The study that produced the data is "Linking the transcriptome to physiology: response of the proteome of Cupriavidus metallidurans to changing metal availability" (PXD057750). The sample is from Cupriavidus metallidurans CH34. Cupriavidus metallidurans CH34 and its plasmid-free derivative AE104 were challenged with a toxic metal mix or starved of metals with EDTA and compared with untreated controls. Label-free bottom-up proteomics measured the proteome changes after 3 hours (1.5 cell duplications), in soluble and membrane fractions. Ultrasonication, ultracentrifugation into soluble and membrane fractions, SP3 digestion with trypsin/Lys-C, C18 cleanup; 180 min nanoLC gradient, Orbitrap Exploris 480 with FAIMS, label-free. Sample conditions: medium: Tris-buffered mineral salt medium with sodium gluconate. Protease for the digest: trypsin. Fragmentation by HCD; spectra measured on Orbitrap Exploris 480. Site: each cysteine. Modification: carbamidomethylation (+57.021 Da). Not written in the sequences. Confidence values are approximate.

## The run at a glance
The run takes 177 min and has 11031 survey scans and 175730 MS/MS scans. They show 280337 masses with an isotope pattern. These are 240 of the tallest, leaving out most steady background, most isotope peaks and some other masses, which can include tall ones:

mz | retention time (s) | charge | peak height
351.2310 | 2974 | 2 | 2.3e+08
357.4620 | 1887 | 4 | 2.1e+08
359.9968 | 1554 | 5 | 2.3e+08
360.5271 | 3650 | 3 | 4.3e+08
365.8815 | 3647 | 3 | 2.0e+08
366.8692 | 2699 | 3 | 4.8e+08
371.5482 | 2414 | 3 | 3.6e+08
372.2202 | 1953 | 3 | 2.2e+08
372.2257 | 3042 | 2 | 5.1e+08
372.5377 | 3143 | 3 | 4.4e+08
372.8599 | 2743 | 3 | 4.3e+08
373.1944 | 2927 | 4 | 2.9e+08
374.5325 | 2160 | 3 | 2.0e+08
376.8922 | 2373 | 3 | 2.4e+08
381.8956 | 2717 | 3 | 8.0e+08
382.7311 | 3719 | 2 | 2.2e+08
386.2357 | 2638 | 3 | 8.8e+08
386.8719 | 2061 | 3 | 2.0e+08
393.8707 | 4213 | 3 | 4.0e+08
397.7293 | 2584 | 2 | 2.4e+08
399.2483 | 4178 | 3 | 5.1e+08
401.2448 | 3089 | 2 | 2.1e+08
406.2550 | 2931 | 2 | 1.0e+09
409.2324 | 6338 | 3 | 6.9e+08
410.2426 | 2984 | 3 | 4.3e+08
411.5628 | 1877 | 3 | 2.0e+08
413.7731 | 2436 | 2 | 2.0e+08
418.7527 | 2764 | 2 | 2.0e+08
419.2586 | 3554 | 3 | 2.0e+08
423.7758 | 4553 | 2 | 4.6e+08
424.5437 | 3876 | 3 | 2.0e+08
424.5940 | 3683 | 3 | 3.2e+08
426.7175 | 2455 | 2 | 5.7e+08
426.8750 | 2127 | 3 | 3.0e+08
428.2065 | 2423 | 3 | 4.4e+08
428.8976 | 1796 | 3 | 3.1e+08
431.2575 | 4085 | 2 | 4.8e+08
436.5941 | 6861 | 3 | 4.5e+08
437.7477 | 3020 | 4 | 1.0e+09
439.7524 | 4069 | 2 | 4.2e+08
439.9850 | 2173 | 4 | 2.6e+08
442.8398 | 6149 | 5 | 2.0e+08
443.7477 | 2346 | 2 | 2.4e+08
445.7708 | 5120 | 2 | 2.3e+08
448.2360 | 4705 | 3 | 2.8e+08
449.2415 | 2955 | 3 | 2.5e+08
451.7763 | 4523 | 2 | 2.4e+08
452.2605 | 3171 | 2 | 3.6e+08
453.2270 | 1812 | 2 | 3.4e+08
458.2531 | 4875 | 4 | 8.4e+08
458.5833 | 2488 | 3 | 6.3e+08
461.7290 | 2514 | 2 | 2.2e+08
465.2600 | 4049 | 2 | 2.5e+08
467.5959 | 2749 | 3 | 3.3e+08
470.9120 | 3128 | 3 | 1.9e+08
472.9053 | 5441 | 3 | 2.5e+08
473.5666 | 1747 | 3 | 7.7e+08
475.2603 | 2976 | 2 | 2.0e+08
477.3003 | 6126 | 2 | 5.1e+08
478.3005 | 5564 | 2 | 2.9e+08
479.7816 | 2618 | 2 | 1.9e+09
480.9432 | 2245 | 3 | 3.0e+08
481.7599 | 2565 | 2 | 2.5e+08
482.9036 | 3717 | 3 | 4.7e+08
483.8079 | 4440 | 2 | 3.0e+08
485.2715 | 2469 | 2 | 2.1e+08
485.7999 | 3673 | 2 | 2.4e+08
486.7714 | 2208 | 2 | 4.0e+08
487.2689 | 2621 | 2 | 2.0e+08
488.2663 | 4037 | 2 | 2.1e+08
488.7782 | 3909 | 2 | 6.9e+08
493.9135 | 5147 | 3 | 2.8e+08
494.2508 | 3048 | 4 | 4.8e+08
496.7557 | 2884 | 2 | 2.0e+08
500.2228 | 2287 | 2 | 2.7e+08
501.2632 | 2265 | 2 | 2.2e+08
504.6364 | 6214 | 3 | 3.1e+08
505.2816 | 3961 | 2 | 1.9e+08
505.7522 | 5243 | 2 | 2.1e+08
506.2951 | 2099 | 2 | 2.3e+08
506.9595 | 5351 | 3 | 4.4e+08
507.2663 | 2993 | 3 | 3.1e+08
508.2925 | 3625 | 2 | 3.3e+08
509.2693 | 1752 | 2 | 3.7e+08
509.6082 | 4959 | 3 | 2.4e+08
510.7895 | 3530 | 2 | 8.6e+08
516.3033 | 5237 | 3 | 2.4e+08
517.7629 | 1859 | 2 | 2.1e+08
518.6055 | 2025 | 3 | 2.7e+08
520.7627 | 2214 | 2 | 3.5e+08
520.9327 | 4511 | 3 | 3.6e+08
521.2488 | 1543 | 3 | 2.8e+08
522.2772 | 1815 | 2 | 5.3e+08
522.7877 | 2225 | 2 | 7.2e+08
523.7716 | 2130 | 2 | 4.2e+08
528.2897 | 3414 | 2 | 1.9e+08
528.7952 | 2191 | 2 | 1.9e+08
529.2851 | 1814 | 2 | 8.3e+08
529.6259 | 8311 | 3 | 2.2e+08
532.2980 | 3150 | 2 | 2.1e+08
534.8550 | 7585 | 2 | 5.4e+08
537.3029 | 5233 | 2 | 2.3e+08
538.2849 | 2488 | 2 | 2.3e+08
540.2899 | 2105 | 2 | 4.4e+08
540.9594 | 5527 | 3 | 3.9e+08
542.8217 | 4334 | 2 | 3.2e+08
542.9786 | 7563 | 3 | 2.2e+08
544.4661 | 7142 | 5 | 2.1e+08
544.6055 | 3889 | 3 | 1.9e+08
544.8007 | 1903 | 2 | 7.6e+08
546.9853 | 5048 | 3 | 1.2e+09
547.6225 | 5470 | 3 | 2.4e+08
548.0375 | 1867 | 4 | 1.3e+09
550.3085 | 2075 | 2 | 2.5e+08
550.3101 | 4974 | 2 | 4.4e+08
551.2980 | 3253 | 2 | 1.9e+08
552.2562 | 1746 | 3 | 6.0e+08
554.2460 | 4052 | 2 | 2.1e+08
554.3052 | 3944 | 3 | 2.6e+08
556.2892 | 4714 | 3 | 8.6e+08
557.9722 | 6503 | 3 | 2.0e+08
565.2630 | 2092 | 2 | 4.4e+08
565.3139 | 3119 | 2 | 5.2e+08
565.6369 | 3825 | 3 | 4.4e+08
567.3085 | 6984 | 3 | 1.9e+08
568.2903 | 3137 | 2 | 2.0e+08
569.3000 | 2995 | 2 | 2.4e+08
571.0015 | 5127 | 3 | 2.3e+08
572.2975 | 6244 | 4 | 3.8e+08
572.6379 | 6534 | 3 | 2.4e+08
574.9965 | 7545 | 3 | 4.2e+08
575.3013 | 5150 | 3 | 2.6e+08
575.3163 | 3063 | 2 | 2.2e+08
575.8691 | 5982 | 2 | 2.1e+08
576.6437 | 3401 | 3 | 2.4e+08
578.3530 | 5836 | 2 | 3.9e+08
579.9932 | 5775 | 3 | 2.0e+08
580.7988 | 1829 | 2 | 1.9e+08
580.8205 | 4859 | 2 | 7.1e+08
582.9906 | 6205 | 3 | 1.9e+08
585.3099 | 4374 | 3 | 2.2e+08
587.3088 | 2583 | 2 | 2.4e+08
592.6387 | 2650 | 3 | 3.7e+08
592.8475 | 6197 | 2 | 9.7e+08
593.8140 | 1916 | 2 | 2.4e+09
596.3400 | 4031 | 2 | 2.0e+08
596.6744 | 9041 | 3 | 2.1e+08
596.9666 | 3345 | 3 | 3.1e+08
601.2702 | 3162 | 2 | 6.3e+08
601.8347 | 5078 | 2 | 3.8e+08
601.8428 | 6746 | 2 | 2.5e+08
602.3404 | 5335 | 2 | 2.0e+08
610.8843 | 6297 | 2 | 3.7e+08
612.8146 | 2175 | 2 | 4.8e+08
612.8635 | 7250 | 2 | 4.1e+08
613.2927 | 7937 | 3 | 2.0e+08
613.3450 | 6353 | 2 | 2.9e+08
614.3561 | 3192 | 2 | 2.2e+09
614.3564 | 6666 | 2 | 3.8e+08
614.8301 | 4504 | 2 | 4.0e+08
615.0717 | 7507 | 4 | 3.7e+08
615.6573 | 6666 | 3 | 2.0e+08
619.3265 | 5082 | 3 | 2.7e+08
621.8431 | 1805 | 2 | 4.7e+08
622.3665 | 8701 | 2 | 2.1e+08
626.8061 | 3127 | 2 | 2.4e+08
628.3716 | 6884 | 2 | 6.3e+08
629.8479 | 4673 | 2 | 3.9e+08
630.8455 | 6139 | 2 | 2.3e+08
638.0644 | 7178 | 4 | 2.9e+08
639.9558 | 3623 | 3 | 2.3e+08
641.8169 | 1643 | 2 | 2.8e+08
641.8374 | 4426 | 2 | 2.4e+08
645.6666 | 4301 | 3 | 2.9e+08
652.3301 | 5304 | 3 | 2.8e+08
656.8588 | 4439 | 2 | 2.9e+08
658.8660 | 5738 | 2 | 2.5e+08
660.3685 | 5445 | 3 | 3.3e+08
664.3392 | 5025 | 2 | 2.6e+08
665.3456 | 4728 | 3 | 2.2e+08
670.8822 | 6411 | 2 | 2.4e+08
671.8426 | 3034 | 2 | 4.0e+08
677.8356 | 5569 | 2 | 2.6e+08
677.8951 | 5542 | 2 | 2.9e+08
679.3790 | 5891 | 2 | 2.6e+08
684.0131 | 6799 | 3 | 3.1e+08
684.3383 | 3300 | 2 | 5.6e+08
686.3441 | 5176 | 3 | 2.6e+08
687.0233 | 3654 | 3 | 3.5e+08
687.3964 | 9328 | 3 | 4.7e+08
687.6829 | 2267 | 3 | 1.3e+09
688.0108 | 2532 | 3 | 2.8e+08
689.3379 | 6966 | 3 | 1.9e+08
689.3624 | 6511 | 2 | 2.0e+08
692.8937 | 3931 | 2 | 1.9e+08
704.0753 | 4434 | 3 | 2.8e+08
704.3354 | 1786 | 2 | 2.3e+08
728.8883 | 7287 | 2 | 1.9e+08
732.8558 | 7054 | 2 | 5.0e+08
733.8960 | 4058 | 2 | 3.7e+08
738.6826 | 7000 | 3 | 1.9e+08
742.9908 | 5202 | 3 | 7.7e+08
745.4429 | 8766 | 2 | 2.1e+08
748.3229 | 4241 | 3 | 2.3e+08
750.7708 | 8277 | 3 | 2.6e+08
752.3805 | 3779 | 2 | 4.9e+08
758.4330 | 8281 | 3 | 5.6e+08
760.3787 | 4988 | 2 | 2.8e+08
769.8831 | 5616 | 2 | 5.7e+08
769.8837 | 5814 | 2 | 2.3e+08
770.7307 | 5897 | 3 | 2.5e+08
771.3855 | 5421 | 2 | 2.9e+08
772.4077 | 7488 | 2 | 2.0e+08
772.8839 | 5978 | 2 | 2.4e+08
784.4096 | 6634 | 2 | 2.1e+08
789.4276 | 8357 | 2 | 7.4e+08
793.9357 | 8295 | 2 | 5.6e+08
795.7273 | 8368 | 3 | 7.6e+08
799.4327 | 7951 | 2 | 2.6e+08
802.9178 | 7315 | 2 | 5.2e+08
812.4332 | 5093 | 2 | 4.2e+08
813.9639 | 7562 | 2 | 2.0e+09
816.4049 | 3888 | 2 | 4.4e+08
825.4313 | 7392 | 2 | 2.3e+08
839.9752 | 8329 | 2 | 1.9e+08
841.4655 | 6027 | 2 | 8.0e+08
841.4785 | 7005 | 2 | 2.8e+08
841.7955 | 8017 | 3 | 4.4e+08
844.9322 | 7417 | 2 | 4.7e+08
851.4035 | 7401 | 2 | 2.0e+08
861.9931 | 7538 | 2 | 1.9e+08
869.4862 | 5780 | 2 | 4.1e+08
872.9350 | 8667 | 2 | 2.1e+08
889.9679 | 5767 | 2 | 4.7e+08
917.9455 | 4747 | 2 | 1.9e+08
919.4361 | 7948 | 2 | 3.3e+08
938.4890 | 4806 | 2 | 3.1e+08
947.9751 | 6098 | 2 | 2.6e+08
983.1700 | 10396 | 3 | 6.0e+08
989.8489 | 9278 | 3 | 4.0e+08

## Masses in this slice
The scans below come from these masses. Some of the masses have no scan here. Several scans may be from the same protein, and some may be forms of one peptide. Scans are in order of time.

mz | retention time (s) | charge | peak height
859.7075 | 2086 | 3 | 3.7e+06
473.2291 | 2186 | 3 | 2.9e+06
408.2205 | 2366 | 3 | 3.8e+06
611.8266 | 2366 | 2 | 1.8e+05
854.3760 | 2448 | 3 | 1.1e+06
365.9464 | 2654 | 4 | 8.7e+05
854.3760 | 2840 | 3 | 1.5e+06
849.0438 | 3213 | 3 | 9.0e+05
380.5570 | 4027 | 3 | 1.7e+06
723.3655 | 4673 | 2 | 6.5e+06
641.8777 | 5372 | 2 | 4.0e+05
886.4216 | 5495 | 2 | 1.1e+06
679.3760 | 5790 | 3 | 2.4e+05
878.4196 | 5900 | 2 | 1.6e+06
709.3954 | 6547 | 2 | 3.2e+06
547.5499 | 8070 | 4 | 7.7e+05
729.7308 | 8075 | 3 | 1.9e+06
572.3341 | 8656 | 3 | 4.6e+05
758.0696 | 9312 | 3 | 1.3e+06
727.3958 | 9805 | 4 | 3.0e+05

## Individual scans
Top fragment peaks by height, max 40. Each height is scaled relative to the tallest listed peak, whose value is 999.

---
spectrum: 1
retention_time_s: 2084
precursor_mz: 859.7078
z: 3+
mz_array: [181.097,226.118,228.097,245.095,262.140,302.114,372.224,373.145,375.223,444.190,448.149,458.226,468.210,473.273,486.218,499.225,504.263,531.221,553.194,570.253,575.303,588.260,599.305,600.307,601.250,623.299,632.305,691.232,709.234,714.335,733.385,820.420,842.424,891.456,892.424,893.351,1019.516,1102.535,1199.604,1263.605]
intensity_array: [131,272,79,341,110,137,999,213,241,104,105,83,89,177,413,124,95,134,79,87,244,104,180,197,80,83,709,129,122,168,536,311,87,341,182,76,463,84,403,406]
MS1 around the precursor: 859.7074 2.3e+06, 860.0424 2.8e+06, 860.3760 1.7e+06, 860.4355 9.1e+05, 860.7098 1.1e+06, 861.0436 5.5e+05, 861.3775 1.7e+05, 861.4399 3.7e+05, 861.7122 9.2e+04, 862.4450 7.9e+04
Rank 1: SSGSM[Oxidation]SSSPSSSGTAPM[Oxidation]GAASPYTPQK - 0.90
Assignments: 226.118 (internal PQ), 245.095 (internal PM[Oxidation]), 302.114 (internal PM[Oxidation]G), 372.224 (y3), 444.190 (internal PM[Oxidation]GAA), 448.149 (b5-H2O), 473.273 (y4), 531.221 (internal PM[Oxidation]GAAS), 553.194 (b6), 600.307 (y12-CH4SO 2+), 623.299 (y12-H2O 2+), 632.305 (y12 2+), 733.385 (y6), 820.420 (y7), 891.456 (y8), 1019.516 (y10), 1199.604 (y12-CH4SO), 1263.605 (y12)

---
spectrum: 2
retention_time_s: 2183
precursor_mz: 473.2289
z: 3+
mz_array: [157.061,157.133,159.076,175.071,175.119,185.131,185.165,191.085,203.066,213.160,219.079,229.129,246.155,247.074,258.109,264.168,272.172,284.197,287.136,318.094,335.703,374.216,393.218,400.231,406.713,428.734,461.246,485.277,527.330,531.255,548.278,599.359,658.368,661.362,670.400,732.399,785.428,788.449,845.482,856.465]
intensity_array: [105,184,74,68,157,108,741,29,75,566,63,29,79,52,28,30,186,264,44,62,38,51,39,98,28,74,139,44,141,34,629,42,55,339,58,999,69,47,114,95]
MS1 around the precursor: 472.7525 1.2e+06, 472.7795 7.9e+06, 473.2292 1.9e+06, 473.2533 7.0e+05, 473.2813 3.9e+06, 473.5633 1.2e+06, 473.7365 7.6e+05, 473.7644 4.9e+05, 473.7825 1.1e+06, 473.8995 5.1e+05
Rank 1: SDDMLADAAKPQR - 0.99
Assignments: 175.071 (a2), 175.119 (y1), 203.066 (b2), 318.094 (b3), 335.703 (y6 2+), 393.218 (y7 2+), 400.231 (y3), 428.734 (y8 2+), 485.277 (y9 2+), 599.359 (y5), 670.400 (y6), 785.428 (y7), 856.465 (y8)
Further peaks fit a co-eluting peptide: VLAISSGAAR (2+, m/z 472.78): 213.160 (b2), 246.155 (y2), 284.197 (b3), 374.216 (y4), 461.246 (y5), 548.278 (y6), 661.362 (y7), 732.399 (y8), 845.482 (y9)

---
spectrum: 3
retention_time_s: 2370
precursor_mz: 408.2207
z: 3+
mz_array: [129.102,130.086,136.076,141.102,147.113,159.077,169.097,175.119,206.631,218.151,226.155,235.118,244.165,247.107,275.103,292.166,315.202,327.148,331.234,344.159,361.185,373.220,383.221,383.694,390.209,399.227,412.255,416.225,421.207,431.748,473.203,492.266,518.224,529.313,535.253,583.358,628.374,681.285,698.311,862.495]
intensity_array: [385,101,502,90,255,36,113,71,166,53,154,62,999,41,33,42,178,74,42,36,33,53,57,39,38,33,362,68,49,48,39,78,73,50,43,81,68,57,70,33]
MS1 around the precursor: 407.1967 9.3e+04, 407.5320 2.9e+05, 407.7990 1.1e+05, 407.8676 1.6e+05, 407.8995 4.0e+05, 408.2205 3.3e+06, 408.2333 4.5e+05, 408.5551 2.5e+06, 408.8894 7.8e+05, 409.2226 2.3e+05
Rank 1: YKEYNLPAPK - 0.98
Assignments: 129.102 (y1-H2O), 130.086 (y1-NH3), 136.076 (Imm-Y), 141.102 (internal PA-CO), 147.113 (y1), 169.097 (internal PA), 206.631 (y4 2+), 226.155 (y2-H2O), 244.165 (y2), 292.166 (b2), 315.202 (y3), 412.255 (y4), 421.207 (b3), 535.253 (internal KEYN), 681.285 (b5-NH3), 698.311 (b5)

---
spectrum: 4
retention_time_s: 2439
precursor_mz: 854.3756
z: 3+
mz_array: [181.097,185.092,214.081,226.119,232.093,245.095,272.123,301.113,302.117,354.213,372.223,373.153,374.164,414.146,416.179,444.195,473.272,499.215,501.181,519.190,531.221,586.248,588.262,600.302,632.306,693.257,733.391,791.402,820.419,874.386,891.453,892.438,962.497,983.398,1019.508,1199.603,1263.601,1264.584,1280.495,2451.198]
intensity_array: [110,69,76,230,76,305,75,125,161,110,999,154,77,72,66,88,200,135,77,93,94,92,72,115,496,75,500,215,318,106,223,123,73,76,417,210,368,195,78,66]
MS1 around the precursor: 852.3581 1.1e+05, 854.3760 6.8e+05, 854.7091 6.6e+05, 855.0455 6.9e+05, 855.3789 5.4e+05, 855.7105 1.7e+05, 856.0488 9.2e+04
Against scan 1, this peptide measures about 16.00 Da lighter. Recurring here: scan 1's y3, y4, y6, y7, y8, y10, y12 and y12 2+.
Rank 1: SSGSMSSSPSSSGTAPM[Oxidation]GAASPYTPQK - 0.90
Assignments: 185.092 (internal SP), 214.081 (b3-H2O), 226.119 (internal PQ), 232.093 (b3), 245.095 (internal PM[Oxidation]), 272.123 (internal SSP), 301.113 (b4-H2O), 302.117 (internal PM[Oxidation]G), 354.213 (y3-H2O), 372.223 (y3), 373.153 (internal APM[Oxidation]G), 416.179 (internal PSSSG), 473.272 (y4), 519.190 (b6-H2O), 531.221 (internal PM[Oxidation]GAAS), 600.302 (y12-CH4SO 2+), 632.306 (y12 2+), 693.257 (b8-H2O), 733.391 (y6), 820.419 (y7), 891.453 (y8), 962.497 (y9), 1019.508 (y10), 1199.603 (y12-CH4SO), 1263.601 (y12), 1280.495 (b15-H2O)

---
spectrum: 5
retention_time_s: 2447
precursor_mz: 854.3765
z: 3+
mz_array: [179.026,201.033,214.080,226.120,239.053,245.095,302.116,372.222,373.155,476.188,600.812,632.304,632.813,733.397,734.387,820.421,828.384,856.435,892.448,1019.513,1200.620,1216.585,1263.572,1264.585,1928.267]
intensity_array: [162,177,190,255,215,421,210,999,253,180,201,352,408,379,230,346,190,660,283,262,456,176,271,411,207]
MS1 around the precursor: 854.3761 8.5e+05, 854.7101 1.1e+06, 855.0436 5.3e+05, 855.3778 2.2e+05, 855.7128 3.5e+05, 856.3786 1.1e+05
The same precursor as scan 4 and at about the same time. Recurring here: scan 4's y3, y6, y7, y10 and y12 2+.
Rank 1: SSGSMSSSPSSSGTAPM[Oxidation]GAASPYTPQK - 0.60; alternatively none of these - 0.40
Assignments: 214.080 (b3-H2O), 302.116 (internal PM[Oxidation]G), 372.222 (y3), 373.155 (internal APM[Oxidation]G), 632.304 (y12 2+), 733.397 (y6), 820.421 (y7), 1019.513 (y10)

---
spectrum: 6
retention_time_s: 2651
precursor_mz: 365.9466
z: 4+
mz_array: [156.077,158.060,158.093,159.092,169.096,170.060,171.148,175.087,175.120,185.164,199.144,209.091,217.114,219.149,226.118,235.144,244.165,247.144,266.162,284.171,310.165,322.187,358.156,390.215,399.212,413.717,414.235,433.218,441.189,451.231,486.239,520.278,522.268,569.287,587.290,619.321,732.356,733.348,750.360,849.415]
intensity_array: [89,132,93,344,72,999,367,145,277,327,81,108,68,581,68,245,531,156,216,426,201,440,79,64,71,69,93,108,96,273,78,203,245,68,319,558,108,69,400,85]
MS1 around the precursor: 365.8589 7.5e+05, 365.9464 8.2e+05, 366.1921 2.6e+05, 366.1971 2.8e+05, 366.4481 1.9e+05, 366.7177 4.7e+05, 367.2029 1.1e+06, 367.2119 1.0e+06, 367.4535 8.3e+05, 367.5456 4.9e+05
Rank 1: WNKGDKLPAEFR - 0.99
Assignments: 158.093 (y1-NH3), 159.092 (Imm-W), 175.120 (y1), 217.114 (y3-H2O 2+), 226.118 (y3 2+), 310.165 (y5 2+), 322.187 (y2), 414.235 (internal GDKL), 433.218 (y3-H2O), 451.231 (y3), 522.268 (y4), 619.321 (y5)

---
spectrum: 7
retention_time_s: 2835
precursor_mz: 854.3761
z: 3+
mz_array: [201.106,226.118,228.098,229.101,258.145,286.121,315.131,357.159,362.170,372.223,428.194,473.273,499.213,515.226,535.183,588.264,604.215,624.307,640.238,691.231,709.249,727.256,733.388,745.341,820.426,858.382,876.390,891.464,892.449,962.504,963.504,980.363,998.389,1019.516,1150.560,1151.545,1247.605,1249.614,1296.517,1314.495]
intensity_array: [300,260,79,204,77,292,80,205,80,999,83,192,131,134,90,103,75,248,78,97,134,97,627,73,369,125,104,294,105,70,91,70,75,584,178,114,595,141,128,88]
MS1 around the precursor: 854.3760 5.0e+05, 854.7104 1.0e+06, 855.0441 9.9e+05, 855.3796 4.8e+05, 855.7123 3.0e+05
The same precursor as scan 4, but 7 min later. A modification may sit on another residue here, which would move the fragments between the two sites. Recurring here: that scan's y3, y4, y6, y7, y8, y9 and y10.
Rank 1: SSGSM[Oxidation]SSSPSSSGTAPMGAASPYTPQK - 0.90
Assignments: 201.106 (internal PM-CO), 226.118 (internal PQ), 229.101 (internal PM), 258.145 (y2-NH3), 286.121 (internal PMG), 357.159 (internal APMG), 362.170 (internal PYT), 372.223 (y3), 428.194 (internal PMGAA), 473.273 (y4), 515.226 (internal PMGAAS), 535.183 (b6-H2O), 624.307 (y12 2+), 709.249 (b8-H2O), 727.256 (b8), 733.388 (y6), 820.426 (y7), 891.464 (y8), 962.504 (y9), 980.363 (b11-H2O), 998.389 (b11), 1019.516 (y10), 1150.560 (y11), 1247.605 (y12), 1296.517 (b15-H2O), 1314.495 (b15)

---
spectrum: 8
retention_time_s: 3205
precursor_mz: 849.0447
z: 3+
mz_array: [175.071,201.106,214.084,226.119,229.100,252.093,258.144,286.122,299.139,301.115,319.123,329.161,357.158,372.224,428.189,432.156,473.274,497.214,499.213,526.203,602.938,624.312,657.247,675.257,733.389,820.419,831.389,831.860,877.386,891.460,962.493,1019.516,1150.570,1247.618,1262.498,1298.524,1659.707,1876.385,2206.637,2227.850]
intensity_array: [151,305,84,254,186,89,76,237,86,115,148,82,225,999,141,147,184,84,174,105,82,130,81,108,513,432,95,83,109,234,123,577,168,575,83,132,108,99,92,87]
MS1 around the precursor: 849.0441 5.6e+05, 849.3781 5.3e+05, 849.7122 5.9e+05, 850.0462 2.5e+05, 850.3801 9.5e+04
Relative to scan 4, this peptide measures about 15.99 Da lighter. Shared peaks include scan 4's y3, y4, y6, y7, y8, y9 and y10. Shifted by that mass, divided by the ion's charge: scan 4's y12 to 1247.618, y12 2+ to 624.312.
Rank 1: SSGSMSSSPSSSGTAPMGAASPYTPQK - 0.90
Assignments: 175.071 (b2), 201.106 (internal PM-CO), 214.084 (b3-H2O), 226.119 (internal PQ), 229.100 (internal PM), 258.144 (y2-NH3), 286.122 (internal PMG), 301.115 (b4-H2O), 319.123 (b4), 357.158 (internal APMG), 372.224 (y3), 432.156 (b5-H2O), 473.274 (y4), 624.312 (y12 2+), 733.389 (y6), 820.419 (y7), 891.460 (y8), 962.493 (y9), 1019.516 (y10), 1150.570 (y11), 1247.618 (y12), 1298.524 (b15)

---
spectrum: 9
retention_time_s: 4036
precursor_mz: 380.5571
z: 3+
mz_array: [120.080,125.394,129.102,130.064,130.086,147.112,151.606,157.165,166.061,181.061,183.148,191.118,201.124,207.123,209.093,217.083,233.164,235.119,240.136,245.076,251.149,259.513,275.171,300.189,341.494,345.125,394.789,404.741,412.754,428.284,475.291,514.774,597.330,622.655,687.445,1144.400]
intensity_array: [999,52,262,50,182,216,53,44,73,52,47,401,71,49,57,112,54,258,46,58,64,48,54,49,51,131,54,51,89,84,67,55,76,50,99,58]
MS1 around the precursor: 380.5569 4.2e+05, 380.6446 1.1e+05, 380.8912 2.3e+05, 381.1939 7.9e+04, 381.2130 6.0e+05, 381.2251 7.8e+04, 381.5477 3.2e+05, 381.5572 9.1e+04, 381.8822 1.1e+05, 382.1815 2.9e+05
Rank 1: AFPHLVSLQK - 0.99
Assignments: 120.080 (Imm-F), 129.102 (y1-H2O), 130.086 (y1-NH3), 147.112 (y1), 191.118 (a2), 201.124 (internal SL), 207.123 (internal PH-CO), 235.119 (internal PH), 251.149 (internal HL), 275.171 (y2), 300.189 (internal LVS), 412.754 (y7 2+), 475.291 (y4), 687.445 (y6)

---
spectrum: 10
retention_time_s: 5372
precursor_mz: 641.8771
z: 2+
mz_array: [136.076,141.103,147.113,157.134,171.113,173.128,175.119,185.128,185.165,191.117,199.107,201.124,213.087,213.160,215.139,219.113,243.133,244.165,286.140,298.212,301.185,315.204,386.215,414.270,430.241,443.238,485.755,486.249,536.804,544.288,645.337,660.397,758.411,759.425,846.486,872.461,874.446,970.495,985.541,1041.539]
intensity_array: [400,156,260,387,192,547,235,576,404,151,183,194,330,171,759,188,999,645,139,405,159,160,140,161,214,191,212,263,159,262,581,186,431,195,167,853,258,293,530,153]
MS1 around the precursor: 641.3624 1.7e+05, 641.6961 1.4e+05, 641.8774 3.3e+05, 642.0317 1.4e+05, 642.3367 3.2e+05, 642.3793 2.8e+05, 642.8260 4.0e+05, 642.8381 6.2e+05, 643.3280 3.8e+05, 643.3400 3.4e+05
Rank 1: ALIINLTTGPGGR - 0.99
Assignments: 157.134 (a2), 175.119 (y1), 185.128 (b2), 298.212 (b3), 386.215 (y4), 443.238 (y5), 544.288 (y6), 645.337 (y7), 758.411 (y8), 872.461 (y9), 985.541 (y10)

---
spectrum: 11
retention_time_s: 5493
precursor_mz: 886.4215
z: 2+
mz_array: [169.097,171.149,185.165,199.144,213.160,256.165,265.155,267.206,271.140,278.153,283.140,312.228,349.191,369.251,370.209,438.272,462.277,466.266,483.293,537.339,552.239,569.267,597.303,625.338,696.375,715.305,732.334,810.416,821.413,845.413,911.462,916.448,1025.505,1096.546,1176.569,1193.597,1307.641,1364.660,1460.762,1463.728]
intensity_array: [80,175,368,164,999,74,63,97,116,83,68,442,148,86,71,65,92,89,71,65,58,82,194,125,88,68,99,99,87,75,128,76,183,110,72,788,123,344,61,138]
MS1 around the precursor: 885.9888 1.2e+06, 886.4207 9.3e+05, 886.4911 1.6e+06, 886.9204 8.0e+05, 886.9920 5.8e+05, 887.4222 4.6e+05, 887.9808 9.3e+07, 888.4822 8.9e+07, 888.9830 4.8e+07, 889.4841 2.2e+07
Rank 1: M[Oxidation]AGTAFDGALPSGYLER - 0.60; alternatively none of these - 0.40
Assignments: 821.413 (y7), 1307.641 (y12-NH3)

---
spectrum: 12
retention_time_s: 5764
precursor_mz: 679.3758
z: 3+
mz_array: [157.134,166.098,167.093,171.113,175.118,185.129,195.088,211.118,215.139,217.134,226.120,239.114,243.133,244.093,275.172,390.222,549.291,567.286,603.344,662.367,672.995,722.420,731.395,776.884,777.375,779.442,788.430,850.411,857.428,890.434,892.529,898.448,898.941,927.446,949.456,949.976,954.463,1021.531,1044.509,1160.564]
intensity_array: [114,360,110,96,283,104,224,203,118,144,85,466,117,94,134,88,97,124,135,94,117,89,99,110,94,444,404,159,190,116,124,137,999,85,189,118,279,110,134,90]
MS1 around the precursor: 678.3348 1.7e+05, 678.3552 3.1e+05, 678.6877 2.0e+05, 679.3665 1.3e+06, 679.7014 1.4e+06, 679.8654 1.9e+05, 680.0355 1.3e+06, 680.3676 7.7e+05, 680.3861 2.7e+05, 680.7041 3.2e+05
Rank 1: no confident match

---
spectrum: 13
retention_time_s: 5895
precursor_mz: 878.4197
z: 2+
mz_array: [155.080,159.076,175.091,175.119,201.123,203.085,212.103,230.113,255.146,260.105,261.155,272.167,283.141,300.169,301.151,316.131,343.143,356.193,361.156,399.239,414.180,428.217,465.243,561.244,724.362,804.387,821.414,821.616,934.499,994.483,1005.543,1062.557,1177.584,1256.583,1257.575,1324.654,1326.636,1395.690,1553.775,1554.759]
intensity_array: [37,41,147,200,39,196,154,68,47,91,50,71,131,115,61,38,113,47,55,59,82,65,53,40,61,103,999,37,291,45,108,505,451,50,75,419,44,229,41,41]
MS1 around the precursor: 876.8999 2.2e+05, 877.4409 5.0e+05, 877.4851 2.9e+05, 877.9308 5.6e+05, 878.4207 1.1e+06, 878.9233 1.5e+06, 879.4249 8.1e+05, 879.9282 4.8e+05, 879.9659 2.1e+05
Rank 1: MAGTAFDGALPSGYLER - 0.99
Assignments: 159.076 (internal GT), 175.091 (a2), 175.119 (y1), 203.085 (b2), 212.103 (internal AGT-H2O), 230.113 (internal AGT), 260.105 (b3), 301.151 (internal AGTA), 343.143 (b4-H2O), 361.156 (b4), 399.239 (y3-H2O), 414.180 (b5-H2O), 561.244 (b6-H2O), 724.362 (y6), 804.387 (y7-NH3), 821.414 (y7), 934.499 (y8), 1005.543 (y9), 1062.557 (y10), 1177.584 (y11), 1324.654 (y12), 1395.690 (y13)

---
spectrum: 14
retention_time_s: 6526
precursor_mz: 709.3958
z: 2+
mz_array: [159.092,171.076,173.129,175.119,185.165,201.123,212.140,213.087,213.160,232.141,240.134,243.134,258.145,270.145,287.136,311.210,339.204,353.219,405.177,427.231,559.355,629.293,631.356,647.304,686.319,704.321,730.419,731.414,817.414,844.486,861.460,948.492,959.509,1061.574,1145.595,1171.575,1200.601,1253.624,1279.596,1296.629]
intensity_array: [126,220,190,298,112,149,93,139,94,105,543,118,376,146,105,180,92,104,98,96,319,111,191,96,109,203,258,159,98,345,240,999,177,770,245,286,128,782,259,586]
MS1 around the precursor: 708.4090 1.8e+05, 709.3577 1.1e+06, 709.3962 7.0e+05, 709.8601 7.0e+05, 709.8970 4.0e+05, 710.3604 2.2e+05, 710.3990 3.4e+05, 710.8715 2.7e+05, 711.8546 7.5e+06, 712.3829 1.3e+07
Rank 1: VGTVLSMVNTAIGR - 0.99
Assignments: 175.119 (y1), 232.141 (y2), 240.134 (b3-H2O), 258.145 (b3), 287.136 (internal NTA), 339.204 (b4-H2O), 631.356 (y6), 730.419 (y7), 861.460 (y8), 948.492 (y9), 1061.574 (y10)

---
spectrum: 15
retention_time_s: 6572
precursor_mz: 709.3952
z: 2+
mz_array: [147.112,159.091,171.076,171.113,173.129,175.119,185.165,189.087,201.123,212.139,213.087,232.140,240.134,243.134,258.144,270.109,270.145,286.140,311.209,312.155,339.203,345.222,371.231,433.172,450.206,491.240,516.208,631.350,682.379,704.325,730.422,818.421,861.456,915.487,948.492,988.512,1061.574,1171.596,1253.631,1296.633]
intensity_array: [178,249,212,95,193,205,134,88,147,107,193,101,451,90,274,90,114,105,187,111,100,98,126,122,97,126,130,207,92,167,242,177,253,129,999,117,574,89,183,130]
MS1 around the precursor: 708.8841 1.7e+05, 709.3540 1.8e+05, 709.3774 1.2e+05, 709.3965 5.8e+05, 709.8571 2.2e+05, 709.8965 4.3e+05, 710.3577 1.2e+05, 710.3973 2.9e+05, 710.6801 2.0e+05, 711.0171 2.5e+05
The same precursor as scan 14. The peaks in common include that scan's b3, y1, y2, y6, y7, y8, y9 and y10.
Rank 1: VGTVLSMVNTAIGR - 0.99
Assignments: 171.113 (internal IG), 173.129 (internal TV-CO), 175.119 (y1), 201.123 (internal TV), 232.140 (y2), 240.134 (b3-H2O), 258.144 (b3), 339.203 (b4-H2O), 345.222 (y3), 371.231 (internal GTVL), 631.350 (y6), 730.422 (y7), 861.456 (y8), 948.492 (y9), 1061.574 (y10)

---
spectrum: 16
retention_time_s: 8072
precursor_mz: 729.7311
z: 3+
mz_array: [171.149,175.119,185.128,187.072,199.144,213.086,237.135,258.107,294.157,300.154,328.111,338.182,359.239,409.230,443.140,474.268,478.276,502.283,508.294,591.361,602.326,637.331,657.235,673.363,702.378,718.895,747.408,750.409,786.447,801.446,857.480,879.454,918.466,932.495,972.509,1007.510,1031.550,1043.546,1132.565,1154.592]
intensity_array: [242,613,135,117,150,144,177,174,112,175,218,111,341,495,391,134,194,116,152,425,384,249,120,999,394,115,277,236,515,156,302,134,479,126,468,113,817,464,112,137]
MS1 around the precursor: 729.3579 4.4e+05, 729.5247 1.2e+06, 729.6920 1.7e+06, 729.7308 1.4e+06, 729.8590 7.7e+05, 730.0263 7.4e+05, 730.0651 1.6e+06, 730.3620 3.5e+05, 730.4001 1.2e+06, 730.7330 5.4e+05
Rank 1: VVAAHLPDDLLADALAQDAIR - 0.99
Assignments: 171.149 (a2), 175.119 (y1), 185.128 (internal LA), 187.072 (internal AD), 199.144 (b2), 213.086 (internal PD), 258.107 (internal ADA), 300.154 (internal LAD), 328.111 (internal PDD), 359.239 (y3), 474.268 (y4), 478.276 (b5), 591.361 (b6), 602.326 (y5), 673.363 (y6), 786.447 (y7), 857.480 (y8), 918.466 (b9), 972.509 (y9), 1031.550 (b10), 1043.546 (y10)

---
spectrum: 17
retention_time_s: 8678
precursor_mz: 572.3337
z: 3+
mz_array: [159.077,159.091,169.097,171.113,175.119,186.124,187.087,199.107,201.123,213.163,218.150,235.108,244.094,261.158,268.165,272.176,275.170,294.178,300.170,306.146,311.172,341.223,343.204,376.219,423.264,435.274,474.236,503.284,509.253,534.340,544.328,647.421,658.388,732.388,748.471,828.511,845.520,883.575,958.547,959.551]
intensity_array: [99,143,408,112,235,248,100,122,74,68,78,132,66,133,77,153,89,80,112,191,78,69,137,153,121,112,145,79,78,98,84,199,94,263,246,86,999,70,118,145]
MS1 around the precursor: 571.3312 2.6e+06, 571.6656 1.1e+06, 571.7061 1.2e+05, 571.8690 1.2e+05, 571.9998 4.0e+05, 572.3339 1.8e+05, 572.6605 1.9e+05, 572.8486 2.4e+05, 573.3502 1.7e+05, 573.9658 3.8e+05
Rank 1: no reliable match

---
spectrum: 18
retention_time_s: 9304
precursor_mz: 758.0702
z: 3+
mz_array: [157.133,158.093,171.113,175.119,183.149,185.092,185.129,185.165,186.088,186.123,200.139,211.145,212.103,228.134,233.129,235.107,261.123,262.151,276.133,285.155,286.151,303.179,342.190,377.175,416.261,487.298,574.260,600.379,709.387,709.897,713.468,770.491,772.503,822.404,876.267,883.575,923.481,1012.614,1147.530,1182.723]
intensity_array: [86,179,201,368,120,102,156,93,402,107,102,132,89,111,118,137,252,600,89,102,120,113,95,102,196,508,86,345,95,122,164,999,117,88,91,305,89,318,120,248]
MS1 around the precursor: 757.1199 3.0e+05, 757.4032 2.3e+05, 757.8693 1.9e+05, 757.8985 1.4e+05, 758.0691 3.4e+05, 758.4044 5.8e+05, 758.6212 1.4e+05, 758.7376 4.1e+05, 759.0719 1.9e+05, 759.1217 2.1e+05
Rank 1: NADGDFQAGTLGLELGLIALQR - 0.99
Assignments: 157.133 (internal IA-CO), 158.093 (a2), 171.113 (internal LG), 175.119 (y1), 185.129 (internal IA), 186.088 (b2), 276.133 (internal FQ), 286.151 (y2-NH3), 303.179 (y2), 416.261 (y3), 487.298 (y4), 600.379 (y5), 713.468 (y6), 770.491 (y7), 883.575 (y8), 1012.614 (y9), 1182.723 (y11)

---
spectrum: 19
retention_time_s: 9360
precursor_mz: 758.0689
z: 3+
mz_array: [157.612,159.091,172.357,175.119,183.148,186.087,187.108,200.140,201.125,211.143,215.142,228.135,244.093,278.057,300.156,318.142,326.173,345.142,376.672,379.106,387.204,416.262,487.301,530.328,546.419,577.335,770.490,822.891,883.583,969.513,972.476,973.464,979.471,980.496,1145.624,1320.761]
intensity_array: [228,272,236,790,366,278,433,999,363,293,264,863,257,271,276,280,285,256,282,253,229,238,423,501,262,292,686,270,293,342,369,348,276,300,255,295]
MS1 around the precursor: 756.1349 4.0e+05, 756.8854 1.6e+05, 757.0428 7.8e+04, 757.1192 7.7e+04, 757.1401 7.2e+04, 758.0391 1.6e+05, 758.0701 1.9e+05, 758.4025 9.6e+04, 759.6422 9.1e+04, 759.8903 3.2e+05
The same precursor as scan 18. Recurring here: that scan's b2, y1, y3, y4, y7 and y8.
Rank 1: NADGDFQAGTLGLELGLIALQR - 0.90
Assignments: 175.119 (y1), 186.087 (b2), 244.093 (internal ADG), 300.156 (internal GLE), 416.262 (y3), 487.301 (y4), 770.490 (y7), 883.583 (y8)

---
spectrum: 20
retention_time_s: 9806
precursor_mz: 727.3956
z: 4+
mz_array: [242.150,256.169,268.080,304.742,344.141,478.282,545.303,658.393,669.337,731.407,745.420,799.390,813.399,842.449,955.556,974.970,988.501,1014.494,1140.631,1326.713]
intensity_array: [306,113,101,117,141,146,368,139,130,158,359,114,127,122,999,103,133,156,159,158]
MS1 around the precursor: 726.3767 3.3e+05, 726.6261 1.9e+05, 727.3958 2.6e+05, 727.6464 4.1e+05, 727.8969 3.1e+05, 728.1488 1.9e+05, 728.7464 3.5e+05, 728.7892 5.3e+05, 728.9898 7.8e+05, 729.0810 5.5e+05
Rank 1: GIQSLDNTGQLLGALVDAGQPLSLGELAR - 0.90
Assignments: 242.150 (internal IQ), 478.282 (y9 2+), 545.303 (y5), 658.393 (y6), 745.420 (y7), 955.556 (y9), 1014.494 (b10), 1140.631 (y11), 1326.713 (y13)

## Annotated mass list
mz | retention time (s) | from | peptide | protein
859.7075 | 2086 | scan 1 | SSGSM[Oxidation]SSSPSSSGTAPM[Oxidation]GAASPYTPQK | Regulator RcnB of Ni and Co efflux (Q1LNH5)
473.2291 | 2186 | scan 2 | SDDMLADAAKPQR | Regulatory protein, IclR family (Q1LRK4)
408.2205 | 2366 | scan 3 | YKEYNLPAPK | Regulator RcnB of Ni and Co efflux (Q1LNH5)
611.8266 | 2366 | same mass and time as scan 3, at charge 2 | YKEYNLPAPK | Regulator RcnB of Ni and Co efflux (Q1LNH5)
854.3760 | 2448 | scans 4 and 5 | SSGSMSSSPSSSGTAPM[Oxidation]GAASPYTPQK | Regulator RcnB of Ni and Co efflux (Q1LNH5)
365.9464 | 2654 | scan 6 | WNKGDKLPAEFR | Regulator RcnB of Ni and Co efflux (Q1LNH5)
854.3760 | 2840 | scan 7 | SSGSM[Oxidation]SSSPSSSGTAPMGAASPYTPQK | Regulator RcnB of Ni and Co efflux (Q1LNH5)
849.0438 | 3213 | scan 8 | SSGSMSSSPSSSGTAPMGAASPYTPQK | Regulator RcnB of Ni and Co efflux (Q1LNH5)
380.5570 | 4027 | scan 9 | AFPHLVSLQK | Regulatory protein, IclR family (Q1LRK4)
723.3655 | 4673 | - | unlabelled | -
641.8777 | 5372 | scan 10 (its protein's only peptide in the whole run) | ALIINLTTGPGGR | 3-keto-5-aminohexanoate cleavage protein (Q1LM37) (rests on one peptide)
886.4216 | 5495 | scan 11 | M[Oxidation]AGTAFDGALPSGYLER (uncertain) | Regulatory protein, IclR family (Q1LRK4), if the peptide is right
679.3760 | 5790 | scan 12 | unlabelled | -
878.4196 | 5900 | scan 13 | MAGTAFDGALPSGYLER | Regulatory protein, IclR family (Q1LRK4)
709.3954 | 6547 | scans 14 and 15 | VGTVLSMVNTAIGR | Regulatory protein, IclR family (Q1LRK4)
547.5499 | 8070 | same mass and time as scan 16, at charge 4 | VVAAHLPDDLLADALAQDAIR | Regulatory protein, IclR family (Q1LRK4)
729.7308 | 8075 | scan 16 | VVAAHLPDDLLADALAQDAIR | Regulatory protein, IclR family (Q1LRK4)
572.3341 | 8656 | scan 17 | unlabelled | -
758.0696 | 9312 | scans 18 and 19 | NADGDFQAGTLGLELGLIALQR | Regulatory protein, IclR family (Q1LRK4)
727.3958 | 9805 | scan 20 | GIQSLDNTGQLLGALVDAGQPLSLGELAR | Regulatory protein, IclR family (Q1LRK4)

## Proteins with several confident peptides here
- Scans 1, 3, 4, 6, 7 and 8: 3 peptides of Regulator RcnB of Ni and Co efflux (Rmet_1418, Q1LNH5). These scans cover residues 32-70 and 79-88 of its 116 residues. Scan 5 may belong here too.
- Scans 2, 9, 13, 14, 15, 16, 18, 19 and 20: 7 peptides of Regulatory protein, IclR family (Rmet_0336, Q1LRK4). These scans cover residues 2-43, 52-61, 68-89 and 139-190 of its 268 residues. Scan 11 may belong here too.